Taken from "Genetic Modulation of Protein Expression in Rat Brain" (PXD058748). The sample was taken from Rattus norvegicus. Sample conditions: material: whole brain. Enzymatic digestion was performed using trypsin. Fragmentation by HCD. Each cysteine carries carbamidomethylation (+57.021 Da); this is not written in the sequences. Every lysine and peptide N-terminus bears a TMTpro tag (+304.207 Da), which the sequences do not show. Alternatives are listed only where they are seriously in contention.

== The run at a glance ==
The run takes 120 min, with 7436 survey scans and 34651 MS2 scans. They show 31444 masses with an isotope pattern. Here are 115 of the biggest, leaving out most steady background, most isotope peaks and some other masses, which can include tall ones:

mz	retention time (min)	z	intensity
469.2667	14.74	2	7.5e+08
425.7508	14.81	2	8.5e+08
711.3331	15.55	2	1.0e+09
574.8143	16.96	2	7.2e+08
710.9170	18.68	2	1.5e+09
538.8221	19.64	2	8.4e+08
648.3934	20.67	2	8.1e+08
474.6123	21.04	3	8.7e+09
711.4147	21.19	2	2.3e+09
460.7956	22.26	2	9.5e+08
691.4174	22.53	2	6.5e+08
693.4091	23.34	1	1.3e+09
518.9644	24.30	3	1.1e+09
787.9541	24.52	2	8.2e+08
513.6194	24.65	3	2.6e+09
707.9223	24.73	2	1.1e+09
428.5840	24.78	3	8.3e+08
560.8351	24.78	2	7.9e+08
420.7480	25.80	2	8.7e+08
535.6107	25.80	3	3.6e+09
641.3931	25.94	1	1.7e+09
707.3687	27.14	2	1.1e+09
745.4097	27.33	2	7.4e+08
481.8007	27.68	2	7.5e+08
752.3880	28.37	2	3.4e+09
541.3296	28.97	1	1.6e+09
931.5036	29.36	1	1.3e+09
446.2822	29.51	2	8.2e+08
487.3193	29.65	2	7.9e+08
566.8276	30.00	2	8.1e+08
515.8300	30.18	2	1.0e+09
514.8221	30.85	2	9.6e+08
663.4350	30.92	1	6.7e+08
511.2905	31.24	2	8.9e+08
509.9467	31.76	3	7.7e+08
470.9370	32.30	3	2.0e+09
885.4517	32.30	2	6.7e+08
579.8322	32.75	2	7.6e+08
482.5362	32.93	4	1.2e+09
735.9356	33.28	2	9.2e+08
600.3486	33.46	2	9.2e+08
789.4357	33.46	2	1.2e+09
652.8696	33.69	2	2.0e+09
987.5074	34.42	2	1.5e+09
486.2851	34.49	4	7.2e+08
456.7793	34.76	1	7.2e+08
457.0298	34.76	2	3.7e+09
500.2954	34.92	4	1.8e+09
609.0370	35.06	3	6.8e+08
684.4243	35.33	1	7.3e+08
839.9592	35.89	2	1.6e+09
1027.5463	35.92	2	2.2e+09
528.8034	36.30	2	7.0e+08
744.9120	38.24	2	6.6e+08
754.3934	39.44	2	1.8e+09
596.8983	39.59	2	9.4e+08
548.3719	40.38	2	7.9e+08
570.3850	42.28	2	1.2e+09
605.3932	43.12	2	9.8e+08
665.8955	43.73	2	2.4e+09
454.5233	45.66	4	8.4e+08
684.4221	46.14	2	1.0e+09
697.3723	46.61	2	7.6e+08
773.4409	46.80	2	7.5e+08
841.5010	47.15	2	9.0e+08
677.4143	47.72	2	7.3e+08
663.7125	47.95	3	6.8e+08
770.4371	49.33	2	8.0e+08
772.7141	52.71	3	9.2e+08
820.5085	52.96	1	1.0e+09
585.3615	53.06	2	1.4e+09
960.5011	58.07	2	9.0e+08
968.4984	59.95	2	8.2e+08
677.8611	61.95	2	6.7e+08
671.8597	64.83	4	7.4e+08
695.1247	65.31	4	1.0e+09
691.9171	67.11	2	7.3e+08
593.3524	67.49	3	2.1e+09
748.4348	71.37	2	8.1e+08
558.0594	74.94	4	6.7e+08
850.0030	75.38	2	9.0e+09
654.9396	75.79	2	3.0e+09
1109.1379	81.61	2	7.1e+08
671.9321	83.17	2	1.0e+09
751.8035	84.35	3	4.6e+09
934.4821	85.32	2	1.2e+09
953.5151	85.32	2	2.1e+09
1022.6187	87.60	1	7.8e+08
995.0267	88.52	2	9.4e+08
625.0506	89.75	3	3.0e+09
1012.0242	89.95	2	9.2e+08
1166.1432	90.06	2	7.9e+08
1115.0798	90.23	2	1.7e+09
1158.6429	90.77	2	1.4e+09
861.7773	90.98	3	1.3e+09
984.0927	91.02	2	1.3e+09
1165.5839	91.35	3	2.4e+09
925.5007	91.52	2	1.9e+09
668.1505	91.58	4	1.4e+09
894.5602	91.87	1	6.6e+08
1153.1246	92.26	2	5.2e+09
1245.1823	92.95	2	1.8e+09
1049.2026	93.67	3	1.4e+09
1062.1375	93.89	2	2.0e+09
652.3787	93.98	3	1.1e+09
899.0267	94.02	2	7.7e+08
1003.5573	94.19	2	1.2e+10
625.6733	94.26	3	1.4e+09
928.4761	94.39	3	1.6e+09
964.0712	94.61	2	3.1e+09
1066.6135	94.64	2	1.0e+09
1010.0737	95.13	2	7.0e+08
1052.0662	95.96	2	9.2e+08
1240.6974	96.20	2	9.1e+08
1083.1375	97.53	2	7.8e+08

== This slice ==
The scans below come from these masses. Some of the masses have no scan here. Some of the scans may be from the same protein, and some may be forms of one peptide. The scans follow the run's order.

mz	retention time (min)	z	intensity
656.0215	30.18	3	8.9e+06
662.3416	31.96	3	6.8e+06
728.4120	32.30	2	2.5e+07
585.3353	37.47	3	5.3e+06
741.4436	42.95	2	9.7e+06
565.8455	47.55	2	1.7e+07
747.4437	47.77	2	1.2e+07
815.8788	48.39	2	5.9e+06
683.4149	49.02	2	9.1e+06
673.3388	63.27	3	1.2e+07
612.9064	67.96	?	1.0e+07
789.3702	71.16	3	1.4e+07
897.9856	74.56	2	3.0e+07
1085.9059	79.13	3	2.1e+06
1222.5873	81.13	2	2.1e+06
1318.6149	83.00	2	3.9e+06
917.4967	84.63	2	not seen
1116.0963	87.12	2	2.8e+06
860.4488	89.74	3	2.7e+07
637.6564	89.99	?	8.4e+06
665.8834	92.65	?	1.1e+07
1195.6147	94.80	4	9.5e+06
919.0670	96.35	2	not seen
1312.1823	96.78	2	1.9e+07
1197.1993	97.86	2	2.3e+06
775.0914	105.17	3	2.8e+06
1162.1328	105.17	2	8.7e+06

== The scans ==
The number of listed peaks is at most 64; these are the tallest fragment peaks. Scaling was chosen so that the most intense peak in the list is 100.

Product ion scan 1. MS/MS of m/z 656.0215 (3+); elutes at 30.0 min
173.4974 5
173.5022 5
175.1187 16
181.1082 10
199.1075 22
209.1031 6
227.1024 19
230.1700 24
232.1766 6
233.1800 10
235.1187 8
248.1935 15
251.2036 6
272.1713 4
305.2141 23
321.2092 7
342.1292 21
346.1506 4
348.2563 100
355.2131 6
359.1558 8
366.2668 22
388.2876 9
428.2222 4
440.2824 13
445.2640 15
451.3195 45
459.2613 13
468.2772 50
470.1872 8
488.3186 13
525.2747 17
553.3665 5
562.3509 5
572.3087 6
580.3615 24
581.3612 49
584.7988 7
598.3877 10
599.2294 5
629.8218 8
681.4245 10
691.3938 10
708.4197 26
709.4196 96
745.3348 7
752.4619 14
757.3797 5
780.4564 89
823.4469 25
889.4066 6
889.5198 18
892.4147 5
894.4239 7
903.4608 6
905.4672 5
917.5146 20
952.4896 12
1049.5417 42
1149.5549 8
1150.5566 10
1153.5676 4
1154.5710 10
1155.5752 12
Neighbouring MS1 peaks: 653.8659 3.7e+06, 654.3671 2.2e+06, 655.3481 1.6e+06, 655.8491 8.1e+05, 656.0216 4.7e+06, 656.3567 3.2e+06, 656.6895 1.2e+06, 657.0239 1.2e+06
Sequence: YLQAHPEDQEK (99%)
Assigned peaks: [(451.32, "y1+"), (580.36, "y2+"), (708.42, "y3+"), (823.45, "y4+"), (952.49, "y5+"), (1049.54, "y6+"), (525.27, "y6++"), (468.28, "b1+"), (581.36, "b2+"), (709.42, "b3+"), (780.46, "b4+"), (917.51, "b5+"), (459.26, "b5++"), (572.31, "b7++"), (629.82, "b8++"), (562.35, "y2-H2O+"), (691.39, "y3-NH3+"), (584.80, "y7-H2O++"), (440.28, "a1+"), (553.37, "a2+"), (681.42, "a3+"), (752.46, "a4+"), (889.52, "a5+"), (181.11, "int AH-CO"), (199.11, "int PE-CO"), (209.10, "int AH"), (227.10, "int PE"), (235.12, "int HP"), (342.13, "int PED"), (470.19, "int PEDQ"), (599.23, "int PEDQE"), (305.21, "cleaved tag")]

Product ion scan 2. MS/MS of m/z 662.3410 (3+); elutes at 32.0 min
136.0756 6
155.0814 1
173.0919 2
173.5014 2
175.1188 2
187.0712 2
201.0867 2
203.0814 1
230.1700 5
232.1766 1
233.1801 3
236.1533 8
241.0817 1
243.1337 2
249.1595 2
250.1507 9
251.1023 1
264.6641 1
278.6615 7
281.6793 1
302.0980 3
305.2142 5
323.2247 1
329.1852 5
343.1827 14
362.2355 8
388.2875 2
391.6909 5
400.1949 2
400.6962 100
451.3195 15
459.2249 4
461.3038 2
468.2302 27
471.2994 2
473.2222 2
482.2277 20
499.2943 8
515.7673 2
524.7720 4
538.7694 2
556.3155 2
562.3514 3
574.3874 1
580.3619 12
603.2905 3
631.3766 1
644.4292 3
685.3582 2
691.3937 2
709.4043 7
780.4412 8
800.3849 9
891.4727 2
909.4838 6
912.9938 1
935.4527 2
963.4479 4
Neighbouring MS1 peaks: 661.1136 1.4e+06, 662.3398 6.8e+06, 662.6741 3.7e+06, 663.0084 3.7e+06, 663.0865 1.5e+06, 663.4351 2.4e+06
Sequence: GHGEDYIEAEEK (99%)
Assigned peaks: [(451.32, "y1+"), (580.36, "y2+"), (709.40, "y3+"), (780.44, "y4+"), (909.48, "y5+"), (362.24, "b1+"), (499.29, "b2+"), (250.15, "b2++"), (556.32, "b3+"), (278.66, "b3++"), (685.36, "b4+"), (343.18, "b4++"), (800.38, "b5+"), (400.70, "b5++"), (963.45, "b6+"), (482.23, "b6++"), (538.77, "b7++"), (603.29, "b8++"), (562.35, "y2-H2O+"), (281.68, "y2-H2O++"), (691.39, "y3-H2O+"), (891.47, "y5-H2O+"), (391.69, "b5-H2O++"), (473.22, "b6-H2O++"), (471.30, "a2+"), (935.45, "a6+"), (173.09, "int EA-CO"), (187.07, "int GE"), (201.09, "int EA"), (243.13, "int IE"), (302.10, "int GED"), (136.08, "immonium Y"), (305.21, "cleaved tag")]

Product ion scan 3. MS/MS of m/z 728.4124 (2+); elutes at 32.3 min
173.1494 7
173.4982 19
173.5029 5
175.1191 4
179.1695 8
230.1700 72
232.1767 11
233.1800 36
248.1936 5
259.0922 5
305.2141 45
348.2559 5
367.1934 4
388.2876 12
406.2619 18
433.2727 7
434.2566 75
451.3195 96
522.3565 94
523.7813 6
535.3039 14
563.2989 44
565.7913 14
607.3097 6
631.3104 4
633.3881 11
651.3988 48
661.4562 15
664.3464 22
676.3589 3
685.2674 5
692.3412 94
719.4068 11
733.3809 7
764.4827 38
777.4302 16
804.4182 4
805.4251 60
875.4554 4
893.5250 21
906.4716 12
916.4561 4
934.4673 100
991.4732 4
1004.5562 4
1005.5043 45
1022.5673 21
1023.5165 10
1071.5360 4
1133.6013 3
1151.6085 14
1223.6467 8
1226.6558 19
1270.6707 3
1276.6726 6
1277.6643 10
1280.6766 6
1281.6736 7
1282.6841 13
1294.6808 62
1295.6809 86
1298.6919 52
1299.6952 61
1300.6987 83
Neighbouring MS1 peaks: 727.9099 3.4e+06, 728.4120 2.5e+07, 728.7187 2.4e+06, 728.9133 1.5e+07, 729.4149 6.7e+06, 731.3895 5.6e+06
Sequence: EEELEAK (99%)
Assigned peaks: [(451.32, "y1+"), (522.36, "y2+"), (651.40, "y3+"), (764.48, "y4+"), (893.53, "y5+"), (1022.57, "y6+"), (434.26, "b1+"), (563.30, "b2+"), (692.34, "b3+"), (805.43, "b4+"), (934.47, "b5+"), (1005.50, "b6+"), (633.39, "y3-H2O+"), (1004.56, "y6-H2O+"), (916.46, "b5-H2O+"), (406.26, "a1+"), (535.30, "a2+"), (664.35, "a3+"), (777.43, "a4+"), (906.47, "a5+"), (719.41, "p-H2O++"), (259.09, "int EE"), (305.21, "cleaved tag")]

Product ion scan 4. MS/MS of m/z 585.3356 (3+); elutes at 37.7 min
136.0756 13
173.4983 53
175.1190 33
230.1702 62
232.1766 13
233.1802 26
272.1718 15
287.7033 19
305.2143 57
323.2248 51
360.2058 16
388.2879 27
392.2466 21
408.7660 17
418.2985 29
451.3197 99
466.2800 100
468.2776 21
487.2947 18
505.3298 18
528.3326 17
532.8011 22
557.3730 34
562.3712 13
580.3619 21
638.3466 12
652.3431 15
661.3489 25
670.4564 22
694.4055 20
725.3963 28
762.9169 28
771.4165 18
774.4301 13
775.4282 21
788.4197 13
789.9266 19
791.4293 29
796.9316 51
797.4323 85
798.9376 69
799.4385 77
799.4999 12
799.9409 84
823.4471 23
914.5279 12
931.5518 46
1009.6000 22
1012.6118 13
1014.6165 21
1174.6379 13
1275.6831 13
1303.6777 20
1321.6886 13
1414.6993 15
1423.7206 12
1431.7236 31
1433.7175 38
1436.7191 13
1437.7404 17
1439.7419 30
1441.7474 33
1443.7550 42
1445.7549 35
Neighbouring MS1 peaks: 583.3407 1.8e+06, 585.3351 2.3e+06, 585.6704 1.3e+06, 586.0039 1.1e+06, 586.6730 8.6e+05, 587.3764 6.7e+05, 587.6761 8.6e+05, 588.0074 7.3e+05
Sequence: LRLEDENEK (99%)
Assigned peaks: [(451.32, "y1+"), (580.36, "y2+"), (694.41, "y3+"), (823.45, "y4+"), (418.30, "b1+"), (287.70, "b2++"), (408.77, "b4++"), (931.55, "b5+"), (466.28, "b5++"), (1174.64, "b7+"), (1303.68, "b8+"), (652.34, "b8++"), (557.37, "b2-NH3+"), (670.46, "b3-NH3+"), (799.50, "b4-NH3+"), (914.53, "b5-NH3+"), (1275.68, "a8+"), (305.21, "cleaved tag")]

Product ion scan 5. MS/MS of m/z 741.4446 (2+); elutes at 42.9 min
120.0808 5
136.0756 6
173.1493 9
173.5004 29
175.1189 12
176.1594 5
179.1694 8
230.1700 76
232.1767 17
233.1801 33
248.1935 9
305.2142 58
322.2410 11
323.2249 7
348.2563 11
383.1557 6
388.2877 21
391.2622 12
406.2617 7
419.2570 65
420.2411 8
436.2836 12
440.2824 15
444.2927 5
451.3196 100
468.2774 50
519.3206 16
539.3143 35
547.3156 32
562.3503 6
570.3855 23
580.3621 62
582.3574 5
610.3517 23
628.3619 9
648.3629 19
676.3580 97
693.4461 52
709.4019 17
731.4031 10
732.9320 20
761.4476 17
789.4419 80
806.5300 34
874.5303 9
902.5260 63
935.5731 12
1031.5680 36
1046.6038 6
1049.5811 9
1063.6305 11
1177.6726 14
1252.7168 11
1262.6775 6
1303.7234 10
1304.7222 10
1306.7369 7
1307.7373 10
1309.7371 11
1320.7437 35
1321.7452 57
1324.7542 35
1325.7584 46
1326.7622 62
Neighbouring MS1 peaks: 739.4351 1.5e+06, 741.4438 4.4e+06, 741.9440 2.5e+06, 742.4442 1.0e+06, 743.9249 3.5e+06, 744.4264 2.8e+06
Sequence: NQELLEK (50%); alternatively NQEILEK (50%)
Leucine and isoleucine cannot be told apart here.
Assigned peaks (first sequence): [(451.32, "y1+"), (580.36, "y2+"), (693.45, "y3+"), (806.53, "y4+"), (935.57, "y5+"), (1063.63, "y6+"), (419.26, "b1+"), (547.32, "b2+"), (676.36, "b3+"), (789.44, "b4+"), (902.53, "b5+"), (1031.57, "b6+"), (562.35, "y2-H2O+"), (1046.60, "y6-NH3+"), (391.26, "a1+"), (519.32, "a2+"), (648.36, "a3+"), (761.45, "a4+"), (874.53, "a5+"), (732.93, "p-NH3++"), (305.21, "cleaved tag")]

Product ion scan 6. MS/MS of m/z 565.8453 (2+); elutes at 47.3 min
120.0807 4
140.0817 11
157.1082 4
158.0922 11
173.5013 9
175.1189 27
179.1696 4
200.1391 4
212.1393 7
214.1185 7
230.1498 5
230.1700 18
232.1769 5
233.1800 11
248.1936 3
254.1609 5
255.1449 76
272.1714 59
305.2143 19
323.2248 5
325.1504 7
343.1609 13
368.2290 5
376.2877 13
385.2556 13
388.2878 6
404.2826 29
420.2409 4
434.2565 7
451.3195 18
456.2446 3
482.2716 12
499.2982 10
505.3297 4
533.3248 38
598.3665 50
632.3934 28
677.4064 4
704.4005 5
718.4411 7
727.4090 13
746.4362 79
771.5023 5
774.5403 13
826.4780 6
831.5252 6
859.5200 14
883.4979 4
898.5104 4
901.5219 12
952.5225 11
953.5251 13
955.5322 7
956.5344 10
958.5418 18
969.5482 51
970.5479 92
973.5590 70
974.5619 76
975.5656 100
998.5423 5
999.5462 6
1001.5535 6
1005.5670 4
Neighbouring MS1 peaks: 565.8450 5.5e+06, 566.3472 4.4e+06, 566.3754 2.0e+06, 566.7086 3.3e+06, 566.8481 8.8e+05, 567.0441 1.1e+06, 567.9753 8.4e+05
Sequence: VEVNIPR (99%)
Assigned peaks: [(175.12, "y1+"), (272.17, "y2+"), (385.26, "y3+"), (499.30, "y4+"), (598.37, "y5+"), (727.41, "y6+"), (404.28, "b1+"), (533.32, "b2+"), (632.39, "b3+"), (746.44, "b4+"), (859.52, "b5+"), (157.11, "y1-H2O+"), (158.09, "y1-NH3+"), (254.16, "y2-H2O+"), (255.14, "y2-NH3+"), (368.23, "y3-NH3+"), (482.27, "y4-NH3+"), (376.29, "a1+"), (505.33, "a2+"), (718.44, "a4+"), (831.53, "a5+"), (214.12, "int VN"), (325.15, "int EVN-H2O"), (343.16, "int EVN"), (456.24, "int EVNI"), (305.21, "cleaved tag")]

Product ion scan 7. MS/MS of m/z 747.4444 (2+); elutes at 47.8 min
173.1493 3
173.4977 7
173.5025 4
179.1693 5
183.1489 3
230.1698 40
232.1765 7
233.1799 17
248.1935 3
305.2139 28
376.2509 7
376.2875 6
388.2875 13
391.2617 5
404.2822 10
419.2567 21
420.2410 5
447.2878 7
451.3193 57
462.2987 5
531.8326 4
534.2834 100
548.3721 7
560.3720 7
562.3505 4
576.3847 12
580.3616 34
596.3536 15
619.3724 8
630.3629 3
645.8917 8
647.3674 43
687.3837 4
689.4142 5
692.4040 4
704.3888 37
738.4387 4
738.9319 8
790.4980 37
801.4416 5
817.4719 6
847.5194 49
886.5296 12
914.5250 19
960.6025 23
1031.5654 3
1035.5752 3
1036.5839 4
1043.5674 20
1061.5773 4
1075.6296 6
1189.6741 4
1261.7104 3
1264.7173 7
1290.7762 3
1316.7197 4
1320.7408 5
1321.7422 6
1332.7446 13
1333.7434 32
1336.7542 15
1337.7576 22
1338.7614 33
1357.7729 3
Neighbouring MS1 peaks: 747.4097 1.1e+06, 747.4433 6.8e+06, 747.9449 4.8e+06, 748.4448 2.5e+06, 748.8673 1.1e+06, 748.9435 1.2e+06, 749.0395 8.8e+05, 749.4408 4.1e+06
Sequence: NDLGPIEK (99%)
Assigned peaks: [(451.32, "y1+"), (580.36, "y2+"), (790.50, "y4+"), (847.52, "y5+"), (960.60, "y6+"), (1075.63, "y7+"), (419.26, "b1+"), (534.28, "b2+"), (647.37, "b3+"), (704.39, "b4+"), (801.44, "b5+"), (914.53, "b6+"), (1043.57, "b7+"), (562.35, "y2-H2O+"), (391.26, "a1+"), (619.37, "a3+"), (886.53, "a6+"), (738.44, "p-H2O++"), (738.93, "p-NH3++"), (305.21, "cleaved tag")]

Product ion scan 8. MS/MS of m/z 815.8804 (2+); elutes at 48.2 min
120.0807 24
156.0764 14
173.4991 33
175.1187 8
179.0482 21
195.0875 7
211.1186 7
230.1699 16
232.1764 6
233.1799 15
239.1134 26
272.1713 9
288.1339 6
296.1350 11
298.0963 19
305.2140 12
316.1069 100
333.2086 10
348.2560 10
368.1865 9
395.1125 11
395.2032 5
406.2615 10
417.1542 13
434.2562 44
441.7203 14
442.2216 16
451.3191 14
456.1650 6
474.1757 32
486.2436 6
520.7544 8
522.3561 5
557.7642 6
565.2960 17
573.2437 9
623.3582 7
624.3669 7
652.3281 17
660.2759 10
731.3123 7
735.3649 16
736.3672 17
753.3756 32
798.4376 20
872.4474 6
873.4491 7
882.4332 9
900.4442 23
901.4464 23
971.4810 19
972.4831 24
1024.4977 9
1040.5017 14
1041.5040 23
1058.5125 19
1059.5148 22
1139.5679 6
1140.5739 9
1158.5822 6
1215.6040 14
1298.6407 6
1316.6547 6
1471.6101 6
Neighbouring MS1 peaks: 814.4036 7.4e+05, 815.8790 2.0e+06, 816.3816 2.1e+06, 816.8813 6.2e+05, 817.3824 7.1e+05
Sequence: EMSTFASVGTHC (99%)
Assigned peaks: [(179.05, "y1+"), (316.11, "y2+"), (417.15, "y3+"), (474.18, "y4+"), (573.24, "y5+"), (660.28, "y6+"), (731.31, "y7+"), (434.26, "b1+"), (565.30, "b2+"), (652.33, "b3+"), (753.38, "b4+"), (900.44, "b5+"), (971.48, "b6+"), (1058.51, "b7+"), (298.10, "y2-H2O+"), (456.17, "y4-H2O+"), (735.36, "b4-H2O+"), (882.43, "b5-H2O+"), (1040.50, "b7-H2O+"), (1139.57, "b8-H2O+"), (406.26, "a1+"), (872.45, "a5+"), (211.12, "int TH-CO"), (239.11, "int TH"), (296.14, "int GTH"), (395.20, "int VGTH"), (120.08, "immonium F"), (305.21, "cleaved tag"), (873.45, "a5+ isotope"), (901.45, "b5+ isotope"), (1059.51, "b7+ isotope")]

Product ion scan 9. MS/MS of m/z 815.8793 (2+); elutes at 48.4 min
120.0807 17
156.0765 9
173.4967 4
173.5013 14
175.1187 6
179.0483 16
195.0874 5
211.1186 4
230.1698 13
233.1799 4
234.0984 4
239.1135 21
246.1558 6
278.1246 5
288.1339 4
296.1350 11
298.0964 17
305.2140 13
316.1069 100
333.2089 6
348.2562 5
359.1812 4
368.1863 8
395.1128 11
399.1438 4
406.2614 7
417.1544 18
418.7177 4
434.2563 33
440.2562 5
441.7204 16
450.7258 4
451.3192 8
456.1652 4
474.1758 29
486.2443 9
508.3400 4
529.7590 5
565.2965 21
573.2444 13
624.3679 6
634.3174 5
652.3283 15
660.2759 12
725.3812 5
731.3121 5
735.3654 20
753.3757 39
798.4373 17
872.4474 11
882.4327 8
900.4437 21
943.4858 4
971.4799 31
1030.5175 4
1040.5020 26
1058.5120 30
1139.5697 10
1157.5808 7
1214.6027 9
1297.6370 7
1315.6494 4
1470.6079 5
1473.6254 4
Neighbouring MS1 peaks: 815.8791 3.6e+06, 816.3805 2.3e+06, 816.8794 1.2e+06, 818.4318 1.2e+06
The same precursor as scan 8 and at about the same time. The peaks in common include scan 8's b7+, y1+, y2+, y3+, y4+, y5+, y6+ and y7+.
Sequence: EMSTFASVGTHC (99%)
Assigned peaks: [(179.05, "y1+"), (316.11, "y2+"), (417.15, "y3+"), (474.18, "y4+"), (573.24, "y5+"), (660.28, "y6+"), (731.31, "y7+"), (434.26, "b1+"), (565.30, "b2+"), (652.33, "b3+"), (753.38, "b4+"), (900.44, "b5+"), (971.48, "b6+"), (1058.51, "b7+"), (1157.58, "b8+"), (1214.60, "b9+"), (1315.65, "b10+"), (298.10, "y2-H2O+"), (399.14, "y3-H2O+"), (456.17, "y4-H2O+"), (634.32, "b3-H2O+"), (735.37, "b4-H2O+"), (882.43, "b5-H2O+"), (1040.50, "b7-H2O+"), (1139.57, "b8-H2O+"), (1297.64, "b10-H2O+"), (406.26, "a1+"), (725.38, "a4+"), (872.45, "a5+"), (943.49, "a6+"), (1030.52, "a7+"), (211.12, "int TH-CO"), (239.11, "int TH"), (278.12, "int GTH-H2O"), (296.14, "int GTH"), (120.08, "immonium F"), (305.21, "cleaved tag")]

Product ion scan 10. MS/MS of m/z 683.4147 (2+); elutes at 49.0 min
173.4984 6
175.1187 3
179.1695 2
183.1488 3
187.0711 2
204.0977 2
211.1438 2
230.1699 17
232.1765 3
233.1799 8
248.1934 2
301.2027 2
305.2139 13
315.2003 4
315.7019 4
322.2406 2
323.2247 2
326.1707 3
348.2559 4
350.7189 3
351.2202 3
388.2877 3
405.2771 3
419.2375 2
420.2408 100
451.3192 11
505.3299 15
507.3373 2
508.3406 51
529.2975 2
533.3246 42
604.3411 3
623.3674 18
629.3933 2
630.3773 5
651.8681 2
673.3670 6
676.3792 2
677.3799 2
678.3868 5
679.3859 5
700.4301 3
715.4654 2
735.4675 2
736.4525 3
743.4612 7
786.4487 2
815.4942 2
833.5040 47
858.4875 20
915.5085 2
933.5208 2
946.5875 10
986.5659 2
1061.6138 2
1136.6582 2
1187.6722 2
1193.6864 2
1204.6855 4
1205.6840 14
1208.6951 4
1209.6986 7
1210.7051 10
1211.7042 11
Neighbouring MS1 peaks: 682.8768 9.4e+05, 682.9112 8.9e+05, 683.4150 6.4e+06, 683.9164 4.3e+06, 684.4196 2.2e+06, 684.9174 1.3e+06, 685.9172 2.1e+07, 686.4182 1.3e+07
Sequence: DIPIDGK (99%)
Assigned peaks: [(451.32, "y1+"), (508.34, "y2+"), (623.37, "y3+"), (736.45, "y4+"), (833.50, "y5+"), (946.59, "y6+"), (420.24, "b1+"), (533.32, "b2+"), (630.38, "b3+"), (743.46, "b4+"), (858.49, "b5+"), (915.51, "b6+"), (815.49, "y5-H2O+"), (505.33, "a2+"), (715.47, "a4+"), (183.15, "int IP-CO"), (211.14, "int IP"), (326.17, "int PID"), (305.21, "cleaved tag")]

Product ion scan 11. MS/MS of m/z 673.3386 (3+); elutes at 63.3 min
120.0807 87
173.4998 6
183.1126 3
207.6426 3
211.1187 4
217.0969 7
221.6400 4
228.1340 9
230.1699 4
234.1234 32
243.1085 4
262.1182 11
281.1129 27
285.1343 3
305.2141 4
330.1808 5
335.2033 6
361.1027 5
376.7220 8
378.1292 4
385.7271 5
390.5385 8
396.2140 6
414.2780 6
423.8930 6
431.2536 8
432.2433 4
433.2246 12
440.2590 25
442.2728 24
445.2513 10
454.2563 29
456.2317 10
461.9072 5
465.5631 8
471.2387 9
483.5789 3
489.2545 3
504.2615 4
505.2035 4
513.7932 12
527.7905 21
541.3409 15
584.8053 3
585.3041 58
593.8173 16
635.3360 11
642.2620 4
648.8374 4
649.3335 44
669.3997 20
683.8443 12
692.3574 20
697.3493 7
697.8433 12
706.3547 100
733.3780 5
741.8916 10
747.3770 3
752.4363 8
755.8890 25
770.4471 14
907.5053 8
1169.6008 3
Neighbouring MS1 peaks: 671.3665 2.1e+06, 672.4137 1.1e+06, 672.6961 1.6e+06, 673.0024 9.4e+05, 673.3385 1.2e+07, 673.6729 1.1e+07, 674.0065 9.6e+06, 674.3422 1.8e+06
Sequence: HVQTHFDQNVLNFD (99%)
Assigned peaks: [(281.11, "y2+"), (442.27, "b1+"), (221.64, "b1++"), (541.34, "b2+"), (669.40, "b3+"), (335.20, "b3++"), (770.45, "b4+"), (385.73, "b4++"), (907.51, "b5+"), (454.26, "b5++"), (527.79, "b6++"), (1169.60, "b7+"), (585.30, "b7++"), (649.33, "b8++"), (706.35, "b9++"), (755.89, "b10++"), (378.13, "y3-NH3+"), (752.44, "b4-H2O+"), (376.72, "b4-H2O++"), (445.25, "b5-H2O++"), (697.35, "b9-H2O++"), (697.84, "b9-NH3++"), (747.38, "b10-NH3++"), (414.28, "a1+"), (228.13, "int VQ"), (234.12, "int NF-CO"), (243.11, "int QN"), (262.12, "int NF"), (285.13, "int HF"), (505.20, "int FDQN"), (120.08, "immonium F"), (305.21, "cleaved tag")]

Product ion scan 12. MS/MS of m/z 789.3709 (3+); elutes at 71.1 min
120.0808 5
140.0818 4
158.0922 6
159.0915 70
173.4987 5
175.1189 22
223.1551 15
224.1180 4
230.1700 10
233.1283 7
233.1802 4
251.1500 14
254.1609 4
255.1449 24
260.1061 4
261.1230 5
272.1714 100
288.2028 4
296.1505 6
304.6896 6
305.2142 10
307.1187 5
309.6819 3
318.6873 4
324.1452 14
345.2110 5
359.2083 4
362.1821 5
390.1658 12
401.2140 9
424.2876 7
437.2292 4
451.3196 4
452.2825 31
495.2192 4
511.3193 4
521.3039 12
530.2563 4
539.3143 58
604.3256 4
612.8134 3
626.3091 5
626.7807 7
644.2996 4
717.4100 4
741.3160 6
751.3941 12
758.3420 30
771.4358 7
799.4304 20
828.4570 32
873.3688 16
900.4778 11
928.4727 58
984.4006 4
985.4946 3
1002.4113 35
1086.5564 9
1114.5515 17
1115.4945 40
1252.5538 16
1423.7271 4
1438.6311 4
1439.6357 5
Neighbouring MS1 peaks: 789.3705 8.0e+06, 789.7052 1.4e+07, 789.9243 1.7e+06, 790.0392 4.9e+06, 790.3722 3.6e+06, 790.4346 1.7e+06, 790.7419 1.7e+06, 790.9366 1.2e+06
Sequence: FSPYEWHLEDNNEEPR (99%)
Assigned peaks: [(175.12, "y1+"), (272.17, "y2+"), (401.21, "y3+"), (530.26, "y4+"), (644.30, "y5+"), (758.34, "y6+"), (873.37, "y7+"), (1002.41, "y8+"), (1115.49, "y9+"), (1252.55, "y10+"), (626.78, "y10++"), (1438.63, "y11+"), (452.28, "b1+"), (539.31, "b2+"), (799.43, "b4+"), (928.47, "b5+"), (1114.55, "b6+"), (626.31, "b7++"), (158.09, "y1-NH3+"), (254.16, "y2-H2O+"), (255.14, "y2-NH3+"), (741.32, "y6-NH3+"), (984.40, "y8-H2O+"), (521.30, "b2-H2O+"), (424.29, "a1+"), (511.32, "a2+"), (771.44, "a4+"), (900.48, "a5+"), (1086.56, "a6+"), (223.16, "int HL-CO"), (233.13, "int PY-CO"), (251.15, "int HL"), (261.12, "int PY"), (296.15, "int WH-CO"), (324.15, "int WH"), (390.17, "int PYE"), (437.23, "int WHL"), (495.22, "int HLED"), (120.08, "immonium F"), (159.09, "immonium W"), (305.21, "cleaved tag"), (1439.64, "y11+ isotope")]

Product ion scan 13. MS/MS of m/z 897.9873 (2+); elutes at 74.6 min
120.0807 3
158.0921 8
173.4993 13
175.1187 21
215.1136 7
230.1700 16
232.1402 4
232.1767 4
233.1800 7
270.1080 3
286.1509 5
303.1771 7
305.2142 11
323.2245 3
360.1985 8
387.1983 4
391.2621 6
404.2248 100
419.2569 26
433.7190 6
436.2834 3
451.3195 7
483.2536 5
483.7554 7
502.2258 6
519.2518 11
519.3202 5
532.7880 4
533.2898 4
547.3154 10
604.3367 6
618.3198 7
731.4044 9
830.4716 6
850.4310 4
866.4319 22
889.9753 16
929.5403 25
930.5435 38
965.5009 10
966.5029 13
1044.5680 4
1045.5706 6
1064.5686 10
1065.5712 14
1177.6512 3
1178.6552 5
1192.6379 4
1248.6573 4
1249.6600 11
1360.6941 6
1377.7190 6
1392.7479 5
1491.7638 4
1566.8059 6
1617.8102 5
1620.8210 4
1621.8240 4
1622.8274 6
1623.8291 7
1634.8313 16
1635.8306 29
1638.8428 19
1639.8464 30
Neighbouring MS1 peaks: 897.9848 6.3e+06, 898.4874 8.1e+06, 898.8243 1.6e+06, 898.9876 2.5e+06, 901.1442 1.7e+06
Sequence: NQGFDVVLVDTAGR (99%)
Assigned peaks: [(175.12, "y1+"), (232.14, "y2+"), (303.18, "y3+"), (404.22, "y4+"), (519.25, "y5+"), (618.32, "y6+"), (731.40, "y7+"), (830.47, "y8+"), (929.54, "y9+"), (1044.57, "y10+"), (1248.66, "y12+"), (419.26, "b1+"), (547.32, "b2+"), (604.34, "b3+"), (866.43, "b5+"), (965.50, "b6+"), (1064.57, "b7+"), (1177.65, "b8+"), (158.09, "y1-NH3+"), (215.11, "y2-NH3+"), (286.15, "y3-NH3+"), (387.20, "y4-NH3+"), (502.23, "y5-NH3+"), (391.26, "a1+"), (519.32, "a2+"), (120.08, "immonium F"), (305.21, "cleaved tag")]

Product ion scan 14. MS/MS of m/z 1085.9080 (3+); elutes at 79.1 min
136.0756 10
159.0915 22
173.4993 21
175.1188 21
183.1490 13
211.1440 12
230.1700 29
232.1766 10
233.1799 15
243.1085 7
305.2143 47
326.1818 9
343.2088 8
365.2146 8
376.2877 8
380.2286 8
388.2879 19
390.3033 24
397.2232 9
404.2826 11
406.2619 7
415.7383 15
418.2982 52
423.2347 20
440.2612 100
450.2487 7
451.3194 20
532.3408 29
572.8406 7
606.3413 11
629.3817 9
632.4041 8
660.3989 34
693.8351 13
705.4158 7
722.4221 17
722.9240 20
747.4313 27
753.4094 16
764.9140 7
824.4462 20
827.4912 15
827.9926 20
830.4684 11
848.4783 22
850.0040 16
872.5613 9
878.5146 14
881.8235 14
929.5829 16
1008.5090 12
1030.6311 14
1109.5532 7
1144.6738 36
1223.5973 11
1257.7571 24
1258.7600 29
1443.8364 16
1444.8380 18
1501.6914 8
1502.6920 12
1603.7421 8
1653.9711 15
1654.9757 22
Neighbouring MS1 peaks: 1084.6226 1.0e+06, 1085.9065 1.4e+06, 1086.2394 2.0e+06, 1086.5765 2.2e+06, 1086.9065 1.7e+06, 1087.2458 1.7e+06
Sequence: LNQSTCTNYDTPLWLNTGKPPAR (99%)
Assigned peaks: [(175.12, "y1+"), (343.21, "y3+"), (440.26, "y4+"), (872.56, "y5+"), (929.58, "y6+"), (1030.63, "y7+"), (1144.67, "y8+"), (572.84, "y8++"), (1257.76, "y9+"), (629.38, "y9++"), (1443.84, "y10+"), (722.42, "y10++"), (1653.97, "y12+"), (827.49, "y12++"), (418.30, "b1+"), (532.34, "b2+"), (660.40, "b3+"), (747.43, "b4+"), (848.48, "b5+"), (1008.51, "b6+"), (1109.55, "b7+"), (1223.60, "b8+"), (1501.69, "b10+"), (326.18, "y3-NH3+"), (423.23, "y4-NH3+"), (830.47, "b5-H2O+"), (390.30, "a1+"), (632.40, "a3+"), (183.15, "int PL-CO"), (211.14, "int PL"), (243.11, "int NQ"), (397.22, "int PLW"), (705.42, "int NTGK"), (136.08, "immonium Y"), (159.09, "immonium W"), (305.21, "cleaved tag"), (722.92, "y10++ isotope"), (827.99, "y12++ isotope"), (1258.76, "y9+ isotope"), (1444.84, "y10+ isotope"), (1502.69, "b10+ isotope"), (1654.98, "y12+ isotope")]

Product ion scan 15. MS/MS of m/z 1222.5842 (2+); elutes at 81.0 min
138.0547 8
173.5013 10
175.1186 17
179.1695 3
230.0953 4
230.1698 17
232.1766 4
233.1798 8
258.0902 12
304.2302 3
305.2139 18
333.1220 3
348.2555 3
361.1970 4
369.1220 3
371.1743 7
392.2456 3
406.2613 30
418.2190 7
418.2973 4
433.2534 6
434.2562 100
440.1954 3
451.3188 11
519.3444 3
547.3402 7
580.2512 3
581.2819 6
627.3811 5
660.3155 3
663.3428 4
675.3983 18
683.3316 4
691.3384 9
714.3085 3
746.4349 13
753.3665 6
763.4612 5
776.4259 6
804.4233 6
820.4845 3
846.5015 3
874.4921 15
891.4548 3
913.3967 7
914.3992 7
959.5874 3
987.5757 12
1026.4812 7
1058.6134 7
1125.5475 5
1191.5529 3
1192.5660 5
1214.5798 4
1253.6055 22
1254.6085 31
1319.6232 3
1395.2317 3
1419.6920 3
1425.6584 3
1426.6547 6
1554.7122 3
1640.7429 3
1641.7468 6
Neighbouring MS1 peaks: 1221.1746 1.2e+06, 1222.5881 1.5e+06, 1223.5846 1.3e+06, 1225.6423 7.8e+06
Sequence: EPCLSQGDGAVLCATYGWR (99%)
Assigned peaks: [(175.12, "y1+"), (361.20, "y2+"), (418.22, "y3+"), (581.28, "y4+"), (753.37, "y6+"), (913.40, "y7+"), (1026.48, "y8+"), (1125.55, "y9+"), (1253.61, "y11+"), (1425.66, "y13+"), (1640.74, "y15+"), (434.26, "b1+"), (691.34, "b3+"), (804.42, "b4+"), (891.45, "b5+"), (1191.55, "b8+"), (1319.62, "b10+"), (406.26, "a1+"), (663.34, "a3+"), (776.43, "a4+"), (230.10, "int PC-CO"), (258.09, "int PC"), (333.12, "int CAT"), (371.17, "int PCL"), (305.21, "cleaved tag"), (914.40, "y7+ isotope"), (1254.61, "y11+ isotope")]

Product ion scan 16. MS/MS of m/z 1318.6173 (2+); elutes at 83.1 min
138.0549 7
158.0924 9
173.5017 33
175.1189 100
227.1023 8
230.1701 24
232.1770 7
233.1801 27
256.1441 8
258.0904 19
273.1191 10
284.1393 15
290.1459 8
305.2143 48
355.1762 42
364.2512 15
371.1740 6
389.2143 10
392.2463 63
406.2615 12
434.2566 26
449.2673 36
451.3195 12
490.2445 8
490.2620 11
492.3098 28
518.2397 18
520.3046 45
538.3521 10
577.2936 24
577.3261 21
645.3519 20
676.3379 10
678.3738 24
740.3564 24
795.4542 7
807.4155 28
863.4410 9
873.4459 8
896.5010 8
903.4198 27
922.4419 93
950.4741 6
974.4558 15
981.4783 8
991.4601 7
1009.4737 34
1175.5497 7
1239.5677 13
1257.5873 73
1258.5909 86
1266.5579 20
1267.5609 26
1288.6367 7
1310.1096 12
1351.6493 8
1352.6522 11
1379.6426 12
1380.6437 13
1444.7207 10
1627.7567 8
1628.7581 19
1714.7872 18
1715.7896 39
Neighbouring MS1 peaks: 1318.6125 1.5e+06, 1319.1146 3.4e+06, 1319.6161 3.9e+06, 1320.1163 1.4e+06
Sequence: SGAGTEDSPCIPWAYYSTVDR (99%)
Assigned peaks: [(175.12, "y1+"), (290.15, "y2+"), (389.21, "y3+"), (490.26, "y4+"), (577.29, "y5+"), (740.36, "y6+"), (903.42, "y7+"), (974.46, "y8+"), (1257.59, "y10+"), (1627.76, "y13+"), (1714.79, "y14+"), (392.25, "b1+"), (449.27, "b2+"), (520.30, "b3+"), (577.33, "b4+"), (678.37, "b5+"), (807.42, "b6+"), (922.44, "b7+"), (1009.47, "b8+"), (1266.56, "b10+"), (1379.64, "b11+"), (158.09, "y1-NH3+"), (273.12, "y2-NH3+"), (1239.57, "y10-H2O+"), (1352.65, "y11-H2O+"), (991.46, "b8-H2O+"), (1715.79, "b14-H2O+"), (364.25, "a1+"), (492.31, "a3+"), (981.48, "a8+"), (1351.65, "a11+"), (1310.11, "p-NH3++"), (256.14, "int PW-CO"), (258.09, "int PC"), (284.14, "int PW"), (355.18, "int PWA"), (371.17, "int PCI"), (518.24, "int PWAY"), (305.21, "cleaved tag"), (1258.59, "y10+ isotope"), (1267.56, "b10+ isotope"), (1380.64, "b11+ isotope")]

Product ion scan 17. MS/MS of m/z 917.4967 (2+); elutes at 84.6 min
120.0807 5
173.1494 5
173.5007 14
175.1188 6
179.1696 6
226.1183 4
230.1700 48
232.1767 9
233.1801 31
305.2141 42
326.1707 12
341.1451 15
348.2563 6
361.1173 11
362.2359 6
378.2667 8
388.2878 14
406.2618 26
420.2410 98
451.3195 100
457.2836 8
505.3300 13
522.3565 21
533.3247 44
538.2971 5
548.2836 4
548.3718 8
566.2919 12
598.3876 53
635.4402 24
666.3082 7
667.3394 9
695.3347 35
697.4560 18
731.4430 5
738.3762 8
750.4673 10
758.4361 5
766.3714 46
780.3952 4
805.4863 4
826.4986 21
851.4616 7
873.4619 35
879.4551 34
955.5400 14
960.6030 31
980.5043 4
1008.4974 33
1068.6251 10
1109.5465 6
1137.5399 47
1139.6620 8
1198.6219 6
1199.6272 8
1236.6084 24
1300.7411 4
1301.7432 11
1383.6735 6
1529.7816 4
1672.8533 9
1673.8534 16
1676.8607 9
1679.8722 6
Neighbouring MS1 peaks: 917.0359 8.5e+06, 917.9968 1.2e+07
Sequence: TCEALEEVFK (99%)
Assigned peaks: [(451.32, "y1+"), (598.39, "y2+"), (697.46, "y3+"), (826.50, "y4+"), (955.54, "y5+"), (1068.63, "y6+"), (1139.66, "y7+"), (406.26, "b1+"), (566.29, "b2+"), (695.33, "b3+"), (766.37, "b4+"), (879.46, "b5+"), (1008.50, "b6+"), (1137.54, "b7+"), (1236.61, "b8+"), (1383.67, "b9+"), (548.28, "b2-H2O+"), (378.27, "a1+"), (538.30, "a2+"), (667.34, "a3+"), (738.38, "a4+"), (851.46, "a5+"), (980.50, "a6+"), (1109.55, "a7+"), (361.12, "int CEA"), (120.08, "immonium F"), (305.21, "cleaved tag")]
Probably co-isolated: DLPQDPLDLAK/2 at m/z 917.03, with y2+ 522.36, b2+ 533.32, y3+ 635.44, y4+ 750.47, b4+ 758.44, b5+ 873.46, y6+ 960.60, b8+ 1198.62, y9+ 1300.74

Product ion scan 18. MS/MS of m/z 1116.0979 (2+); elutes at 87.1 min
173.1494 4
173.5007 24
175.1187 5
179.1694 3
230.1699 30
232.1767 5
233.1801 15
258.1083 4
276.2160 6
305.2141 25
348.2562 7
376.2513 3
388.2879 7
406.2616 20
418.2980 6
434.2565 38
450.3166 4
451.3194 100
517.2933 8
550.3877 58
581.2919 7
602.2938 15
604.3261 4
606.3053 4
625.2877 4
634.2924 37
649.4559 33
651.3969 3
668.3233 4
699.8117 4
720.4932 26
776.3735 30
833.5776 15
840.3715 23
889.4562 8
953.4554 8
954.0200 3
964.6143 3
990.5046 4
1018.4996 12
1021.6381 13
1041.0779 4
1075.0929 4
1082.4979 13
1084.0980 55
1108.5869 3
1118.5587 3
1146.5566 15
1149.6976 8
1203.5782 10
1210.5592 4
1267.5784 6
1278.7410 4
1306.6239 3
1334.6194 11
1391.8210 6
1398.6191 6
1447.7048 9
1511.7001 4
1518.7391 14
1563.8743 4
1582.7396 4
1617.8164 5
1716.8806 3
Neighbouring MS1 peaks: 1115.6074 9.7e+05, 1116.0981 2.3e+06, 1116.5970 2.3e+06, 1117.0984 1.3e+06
Sequence: EM(+15.99)SGDLEQGMLAVVK (99%)
Assigned peaks: [(451.32, "y1+"), (550.39, "y2+"), (649.46, "y3+"), (720.49, "y4+"), (833.58, "y5+"), (964.61, "y6+"), (1021.64, "y7+"), (1149.70, "y8+"), (1278.74, "y9+"), (1391.82, "y10+"), (1563.87, "y12+"), (434.26, "b1+"), (581.29, "b2+"), (668.32, "b3+"), (840.37, "b5+"), (953.46, "b6+"), (1082.50, "b7+"), (1210.56, "b8+"), (1267.58, "b9+"), (1398.62, "b10+"), (1511.70, "b11+"), (1582.74, "b12+"), (517.29, "b2-CH4SO+"), (604.33, "b3-CH4SO+"), (776.37, "b5-CH4SO+"), (889.46, "b6-CH4SO+"), (1018.50, "b7-CH4SO+"), (1146.56, "b8-CH4SO+"), (1203.58, "b9-CH4SO+"), (1334.62, "b10-CH4SO+"), (1447.70, "b11-CH4SO+"), (1518.74, "b12-CH4SO+"), (1617.82, "b13-CH4SO+"), (1716.88, "b14-CH4SO+"), (406.26, "a1+"), (1084.10, "p-CH4SO++"), (258.11, "int EQ"), (305.21, "cleaved tag")]

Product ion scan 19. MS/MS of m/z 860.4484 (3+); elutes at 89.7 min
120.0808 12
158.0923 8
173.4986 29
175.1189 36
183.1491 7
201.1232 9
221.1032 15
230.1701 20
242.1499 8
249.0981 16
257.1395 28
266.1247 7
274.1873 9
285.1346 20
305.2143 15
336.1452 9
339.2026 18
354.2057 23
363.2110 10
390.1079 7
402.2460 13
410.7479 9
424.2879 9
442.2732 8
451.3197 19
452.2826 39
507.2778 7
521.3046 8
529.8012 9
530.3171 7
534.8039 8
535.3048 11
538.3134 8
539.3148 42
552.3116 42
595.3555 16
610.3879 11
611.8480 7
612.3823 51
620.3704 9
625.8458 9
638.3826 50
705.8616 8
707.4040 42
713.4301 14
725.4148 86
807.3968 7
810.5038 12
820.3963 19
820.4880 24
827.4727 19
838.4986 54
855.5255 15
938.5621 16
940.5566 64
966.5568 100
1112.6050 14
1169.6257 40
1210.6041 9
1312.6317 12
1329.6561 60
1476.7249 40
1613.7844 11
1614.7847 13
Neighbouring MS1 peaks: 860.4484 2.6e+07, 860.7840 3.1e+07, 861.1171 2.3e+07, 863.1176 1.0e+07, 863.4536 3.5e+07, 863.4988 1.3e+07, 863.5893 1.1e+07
Sequence: FSVSLQHFCGGDLNTPIQVR (99%)
Assigned peaks: [(175.12, "y1+"), (274.19, "y2+"), (402.25, "y3+"), (612.38, "y5+"), (713.43, "y6+"), (827.47, "y7+"), (940.56, "y8+"), (1112.61, "y10+"), (1169.63, "y11+"), (1329.66, "y12+"), (1476.72, "y13+"), (1613.78, "y14+"), (807.40, "y14++"), (452.28, "b1+"), (539.31, "b2+"), (638.38, "b3+"), (725.41, "b4+"), (838.50, "b5+"), (966.56, "b6+"), (552.31, "b7++"), (625.85, "b8++"), (705.86, "b9++"), (820.40, "b12++"), (158.09, "y1-NH3+"), (595.36, "y5-NH3+"), (1312.63, "y12-NH3+"), (521.30, "b2-H2O+"), (620.37, "b3-H2O+"), (707.40, "b4-H2O+"), (820.49, "b5-H2O+"), (424.29, "a1+"), (610.39, "a3+"), (810.50, "a5+"), (938.56, "a6+"), (201.12, "int SL"), (242.15, "int LQ"), (257.14, "int HF-CO"), (266.12, "int QH"), (285.13, "int HF"), (339.20, "int PIQ"), (390.11, "int CGGD"), (120.08, "immonium F"), (305.21, "cleaved tag"), (1614.78, "y14+ isotope")]

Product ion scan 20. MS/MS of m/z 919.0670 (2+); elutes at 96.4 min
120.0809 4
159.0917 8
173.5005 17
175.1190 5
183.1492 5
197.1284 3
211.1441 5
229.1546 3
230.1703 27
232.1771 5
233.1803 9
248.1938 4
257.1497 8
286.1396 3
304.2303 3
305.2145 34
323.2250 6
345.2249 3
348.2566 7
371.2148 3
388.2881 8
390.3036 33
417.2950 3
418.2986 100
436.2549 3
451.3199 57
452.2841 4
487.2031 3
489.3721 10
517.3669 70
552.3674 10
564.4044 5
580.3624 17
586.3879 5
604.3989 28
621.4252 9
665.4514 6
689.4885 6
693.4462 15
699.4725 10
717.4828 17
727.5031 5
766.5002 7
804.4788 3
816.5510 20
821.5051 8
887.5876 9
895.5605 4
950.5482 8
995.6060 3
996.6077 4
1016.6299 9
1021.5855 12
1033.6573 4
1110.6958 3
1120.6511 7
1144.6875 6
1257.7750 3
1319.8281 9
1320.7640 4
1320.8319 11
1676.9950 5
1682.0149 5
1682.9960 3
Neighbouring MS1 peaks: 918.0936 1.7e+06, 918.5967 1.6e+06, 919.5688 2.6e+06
Sequence: LVSIVAEQLEK (99%)
Assigned peaks: [(451.32, "y1+"), (580.36, "y2+"), (693.45, "y3+"), (821.51, "y4+"), (950.55, "y5+"), (1021.59, "y6+"), (1120.65, "y7+"), (1320.76, "y9+"), (418.30, "b1+"), (517.37, "b2+"), (604.40, "b3+"), (717.48, "b4+"), (816.55, "b5+"), (887.59, "b6+"), (1016.63, "b7+"), (1144.69, "b8+"), (1257.78, "b9+"), (804.48, "y4-NH3+"), (586.39, "b3-H2O+"), (699.47, "b4-H2O+"), (390.30, "a1+"), (489.37, "a2+"), (689.49, "a4+"), (305.21, "cleaved tag")]

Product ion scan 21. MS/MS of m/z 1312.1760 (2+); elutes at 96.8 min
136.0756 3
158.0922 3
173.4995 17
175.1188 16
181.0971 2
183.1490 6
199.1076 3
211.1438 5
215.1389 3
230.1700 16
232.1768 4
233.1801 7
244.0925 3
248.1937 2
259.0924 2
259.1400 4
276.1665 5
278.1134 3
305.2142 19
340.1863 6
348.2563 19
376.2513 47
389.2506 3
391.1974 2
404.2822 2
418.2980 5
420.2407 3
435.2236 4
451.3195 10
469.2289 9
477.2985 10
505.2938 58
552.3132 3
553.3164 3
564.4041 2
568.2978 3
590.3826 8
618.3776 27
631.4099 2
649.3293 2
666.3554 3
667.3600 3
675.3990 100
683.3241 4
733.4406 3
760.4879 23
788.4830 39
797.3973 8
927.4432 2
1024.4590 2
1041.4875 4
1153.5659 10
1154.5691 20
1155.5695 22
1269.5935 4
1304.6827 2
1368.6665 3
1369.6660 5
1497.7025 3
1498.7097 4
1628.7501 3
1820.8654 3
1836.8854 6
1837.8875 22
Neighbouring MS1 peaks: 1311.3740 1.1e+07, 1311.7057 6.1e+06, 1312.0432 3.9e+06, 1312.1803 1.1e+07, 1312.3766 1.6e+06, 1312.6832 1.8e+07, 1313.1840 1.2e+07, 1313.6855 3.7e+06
Sequence: AELGIPLEEVDLNEMNYLTR (99%)
Assigned peaks: [(175.12, "y1+"), (276.17, "y2+"), (389.25, "y3+"), (552.31, "y4+"), (666.36, "y5+"), (797.40, "y6+"), (1153.57, "y9+"), (376.25, "b1+"), (505.29, "b2+"), (618.38, "b3+"), (675.40, "b4+"), (788.48, "b5+"), (158.09, "y1-NH3+"), (259.14, "y2-NH3+"), (649.33, "y5-NH3+"), (348.26, "a1+"), (477.30, "a2+"), (590.38, "a3+"), (760.49, "a5+"), (183.15, "int IP-CO"), (211.14, "int IP"), (215.14, "int LT"), (244.09, "int NE"), (259.09, "int EE"), (278.11, "int NY"), (340.19, "int PLE"), (391.20, "int NYL"), (469.23, "int PLEE"), (568.30, "int PLEEV"), (683.32, "int PLEEVD"), (136.08, "immonium Y"), (305.21, "cleaved tag")]

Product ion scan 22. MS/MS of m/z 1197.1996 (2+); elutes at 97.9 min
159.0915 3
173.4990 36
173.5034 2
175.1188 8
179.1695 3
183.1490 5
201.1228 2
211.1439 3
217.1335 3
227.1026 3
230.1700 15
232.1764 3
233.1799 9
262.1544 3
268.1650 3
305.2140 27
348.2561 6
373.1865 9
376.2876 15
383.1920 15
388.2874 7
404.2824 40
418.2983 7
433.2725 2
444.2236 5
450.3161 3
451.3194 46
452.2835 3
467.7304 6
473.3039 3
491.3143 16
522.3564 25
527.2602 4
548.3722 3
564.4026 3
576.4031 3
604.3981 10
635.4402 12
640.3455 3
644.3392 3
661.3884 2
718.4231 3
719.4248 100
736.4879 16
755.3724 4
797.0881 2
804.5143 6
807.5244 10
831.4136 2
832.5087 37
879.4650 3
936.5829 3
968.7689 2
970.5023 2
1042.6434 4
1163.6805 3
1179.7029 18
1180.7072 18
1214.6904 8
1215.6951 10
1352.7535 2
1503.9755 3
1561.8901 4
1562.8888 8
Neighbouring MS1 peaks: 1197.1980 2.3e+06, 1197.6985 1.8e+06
Sequence: VSLDIPLGDPFQATLAK (99%)
Assigned peaks: [(451.32, "y1+"), (522.36, "y2+"), (635.44, "y3+"), (736.49, "y4+"), (807.52, "y5+"), (1179.70, "y8+"), (1561.89, "y12+"), (404.28, "b1+"), (491.31, "b2+"), (604.40, "b3+"), (719.42, "b4+"), (832.51, "b5+"), (1042.64, "b7+"), (1214.69, "b9+"), (473.30, "b2-H2O+"), (376.29, "a1+"), (576.40, "a3+"), (804.51, "a5+"), (183.15, "int IP-CO"), (201.12, "int SL"), (211.14, "int IP"), (268.17, "int PLG"), (373.19, "int PFQ"), (383.19, "int PLGD"), (444.22, "int PFQA"), (305.21, "cleaved tag"), (1180.71, "y8+ isotope"), (1215.70, "b9+ isotope"), (1562.89, "y12+ isotope")]

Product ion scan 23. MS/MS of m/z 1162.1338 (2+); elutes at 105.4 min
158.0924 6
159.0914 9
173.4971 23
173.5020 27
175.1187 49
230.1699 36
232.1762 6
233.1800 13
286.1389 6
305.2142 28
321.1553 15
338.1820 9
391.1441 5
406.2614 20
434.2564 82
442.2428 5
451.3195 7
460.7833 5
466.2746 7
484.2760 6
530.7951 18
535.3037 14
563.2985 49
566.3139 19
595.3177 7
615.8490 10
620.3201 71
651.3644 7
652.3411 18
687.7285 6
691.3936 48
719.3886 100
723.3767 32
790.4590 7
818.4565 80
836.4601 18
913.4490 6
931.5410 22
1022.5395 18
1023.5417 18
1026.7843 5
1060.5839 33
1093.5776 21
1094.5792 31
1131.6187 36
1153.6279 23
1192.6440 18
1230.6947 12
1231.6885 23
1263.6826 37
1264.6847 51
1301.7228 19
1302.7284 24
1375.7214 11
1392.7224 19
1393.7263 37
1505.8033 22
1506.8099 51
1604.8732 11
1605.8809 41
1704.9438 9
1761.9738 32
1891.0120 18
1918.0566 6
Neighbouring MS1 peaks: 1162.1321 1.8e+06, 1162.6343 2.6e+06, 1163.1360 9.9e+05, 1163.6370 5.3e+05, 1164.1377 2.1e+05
Sequence: EEGVVLEAVAWLAGGTVYR (99%)
Assigned peaks: [(175.12, "y1+"), (338.18, "y2+"), (595.32, "y5+"), (652.34, "y6+"), (723.38, "y7+"), (836.46, "y8+"), (1022.54, "y9+"), (1093.58, "y10+"), (1192.64, "y11+"), (1263.68, "y12+"), (1392.72, "y13+"), (1505.80, "y14+"), (1604.87, "y15+"), (434.26, "b1+"), (563.30, "b2+"), (620.32, "b3+"), (719.39, "b4+"), (818.46, "b5+"), (931.54, "b6+"), (1060.58, "b7+"), (1131.62, "b8+"), (1230.69, "b9+"), (1301.72, "b10+"), (158.09, "y1-NH3+"), (321.16, "y2-NH3+"), (406.26, "a1+"), (535.30, "a2+"), (691.39, "a4+"), (790.46, "a5+"), (1153.63, "p-NH3++"), (286.14, "int EGV"), (442.24, "int AWLA"), (159.09, "immonium W"), (305.21, "cleaved tag"), (1023.54, "y9+ isotope"), (1264.68, "y12+ isotope"), (1302.73, "b10+ isotope")]

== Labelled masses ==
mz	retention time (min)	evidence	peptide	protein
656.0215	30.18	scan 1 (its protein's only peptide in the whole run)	YLQAHPEDQEK	Dock5 (rests on one peptide)
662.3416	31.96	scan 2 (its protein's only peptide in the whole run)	GHGEDYIEAEEK	Syne2 (rests on one peptide)
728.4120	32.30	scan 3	EEELEAK	Fam107a
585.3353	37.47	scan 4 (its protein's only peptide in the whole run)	LRLEDENEK	Adcy1 (rests on one peptide)
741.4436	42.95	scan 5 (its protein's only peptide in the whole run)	NQELLEK (I or L uncertain)	Ankrd24 (rests on one peptide)
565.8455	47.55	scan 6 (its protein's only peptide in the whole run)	VEVNIPR	Pelo (rests on one peptide)
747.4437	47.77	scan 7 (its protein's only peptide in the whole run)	NDLGPIEK	Micu2 (rests on one peptide)
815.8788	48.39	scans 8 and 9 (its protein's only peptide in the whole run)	EMSTFASVGTHC	Gpr37 (rests on one peptide)
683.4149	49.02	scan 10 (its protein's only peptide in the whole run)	DIPIDGK	C8b (rests on one peptide)
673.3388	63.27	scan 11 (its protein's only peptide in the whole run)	HVQTHFDQNVLNFD	Tax1bp1 (rests on one peptide)
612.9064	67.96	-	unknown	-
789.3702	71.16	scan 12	FSPYEWHLEDNNEEPR	Gria3
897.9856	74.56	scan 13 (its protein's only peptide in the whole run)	NQGFDVVLVDTAGR	Srpra (rests on one peptide)
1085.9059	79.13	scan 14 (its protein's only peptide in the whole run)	LNQSTCTNYDTPLWLNTGKPPAR	Shisa9 (rests on one peptide)
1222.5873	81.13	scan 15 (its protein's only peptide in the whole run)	EPCLSQGDGAVLCATYGWR	Thsd7a (rests on one peptide)
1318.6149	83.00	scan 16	SGAGTEDSPCIPWAYYSTVDR	Cp
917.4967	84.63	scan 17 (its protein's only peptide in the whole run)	TCEALEEVFK	Ppp1r37 (rests on one peptide)
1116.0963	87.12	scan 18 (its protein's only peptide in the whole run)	EM(+15.99)SGDLEQGMLAVVK	Anxa11 (rests on one peptide)
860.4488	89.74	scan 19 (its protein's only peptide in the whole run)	FSVSLQHFCGGDLNTPIQVR	Cpne1 (rests on one peptide)
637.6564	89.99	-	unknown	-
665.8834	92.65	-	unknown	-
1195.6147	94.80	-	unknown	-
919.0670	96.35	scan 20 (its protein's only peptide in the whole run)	LVSIVAEQLEK	Ogt (rests on one peptide)
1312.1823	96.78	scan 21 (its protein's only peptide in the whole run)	AELGIPLEEVDLNEMNYLTR	Idi1 (rests on one peptide)
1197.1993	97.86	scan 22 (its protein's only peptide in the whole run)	VSLDIPLGDPFQATLAK	Cenpc (rests on one peptide)
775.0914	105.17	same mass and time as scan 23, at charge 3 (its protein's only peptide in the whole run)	EEGVVLEAVAWLAGGTVYR	Igsf8 (rests on one peptide)
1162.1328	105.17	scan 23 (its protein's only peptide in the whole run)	EEGVVLEAVAWLAGGTVYR	Igsf8 (rests on one peptide)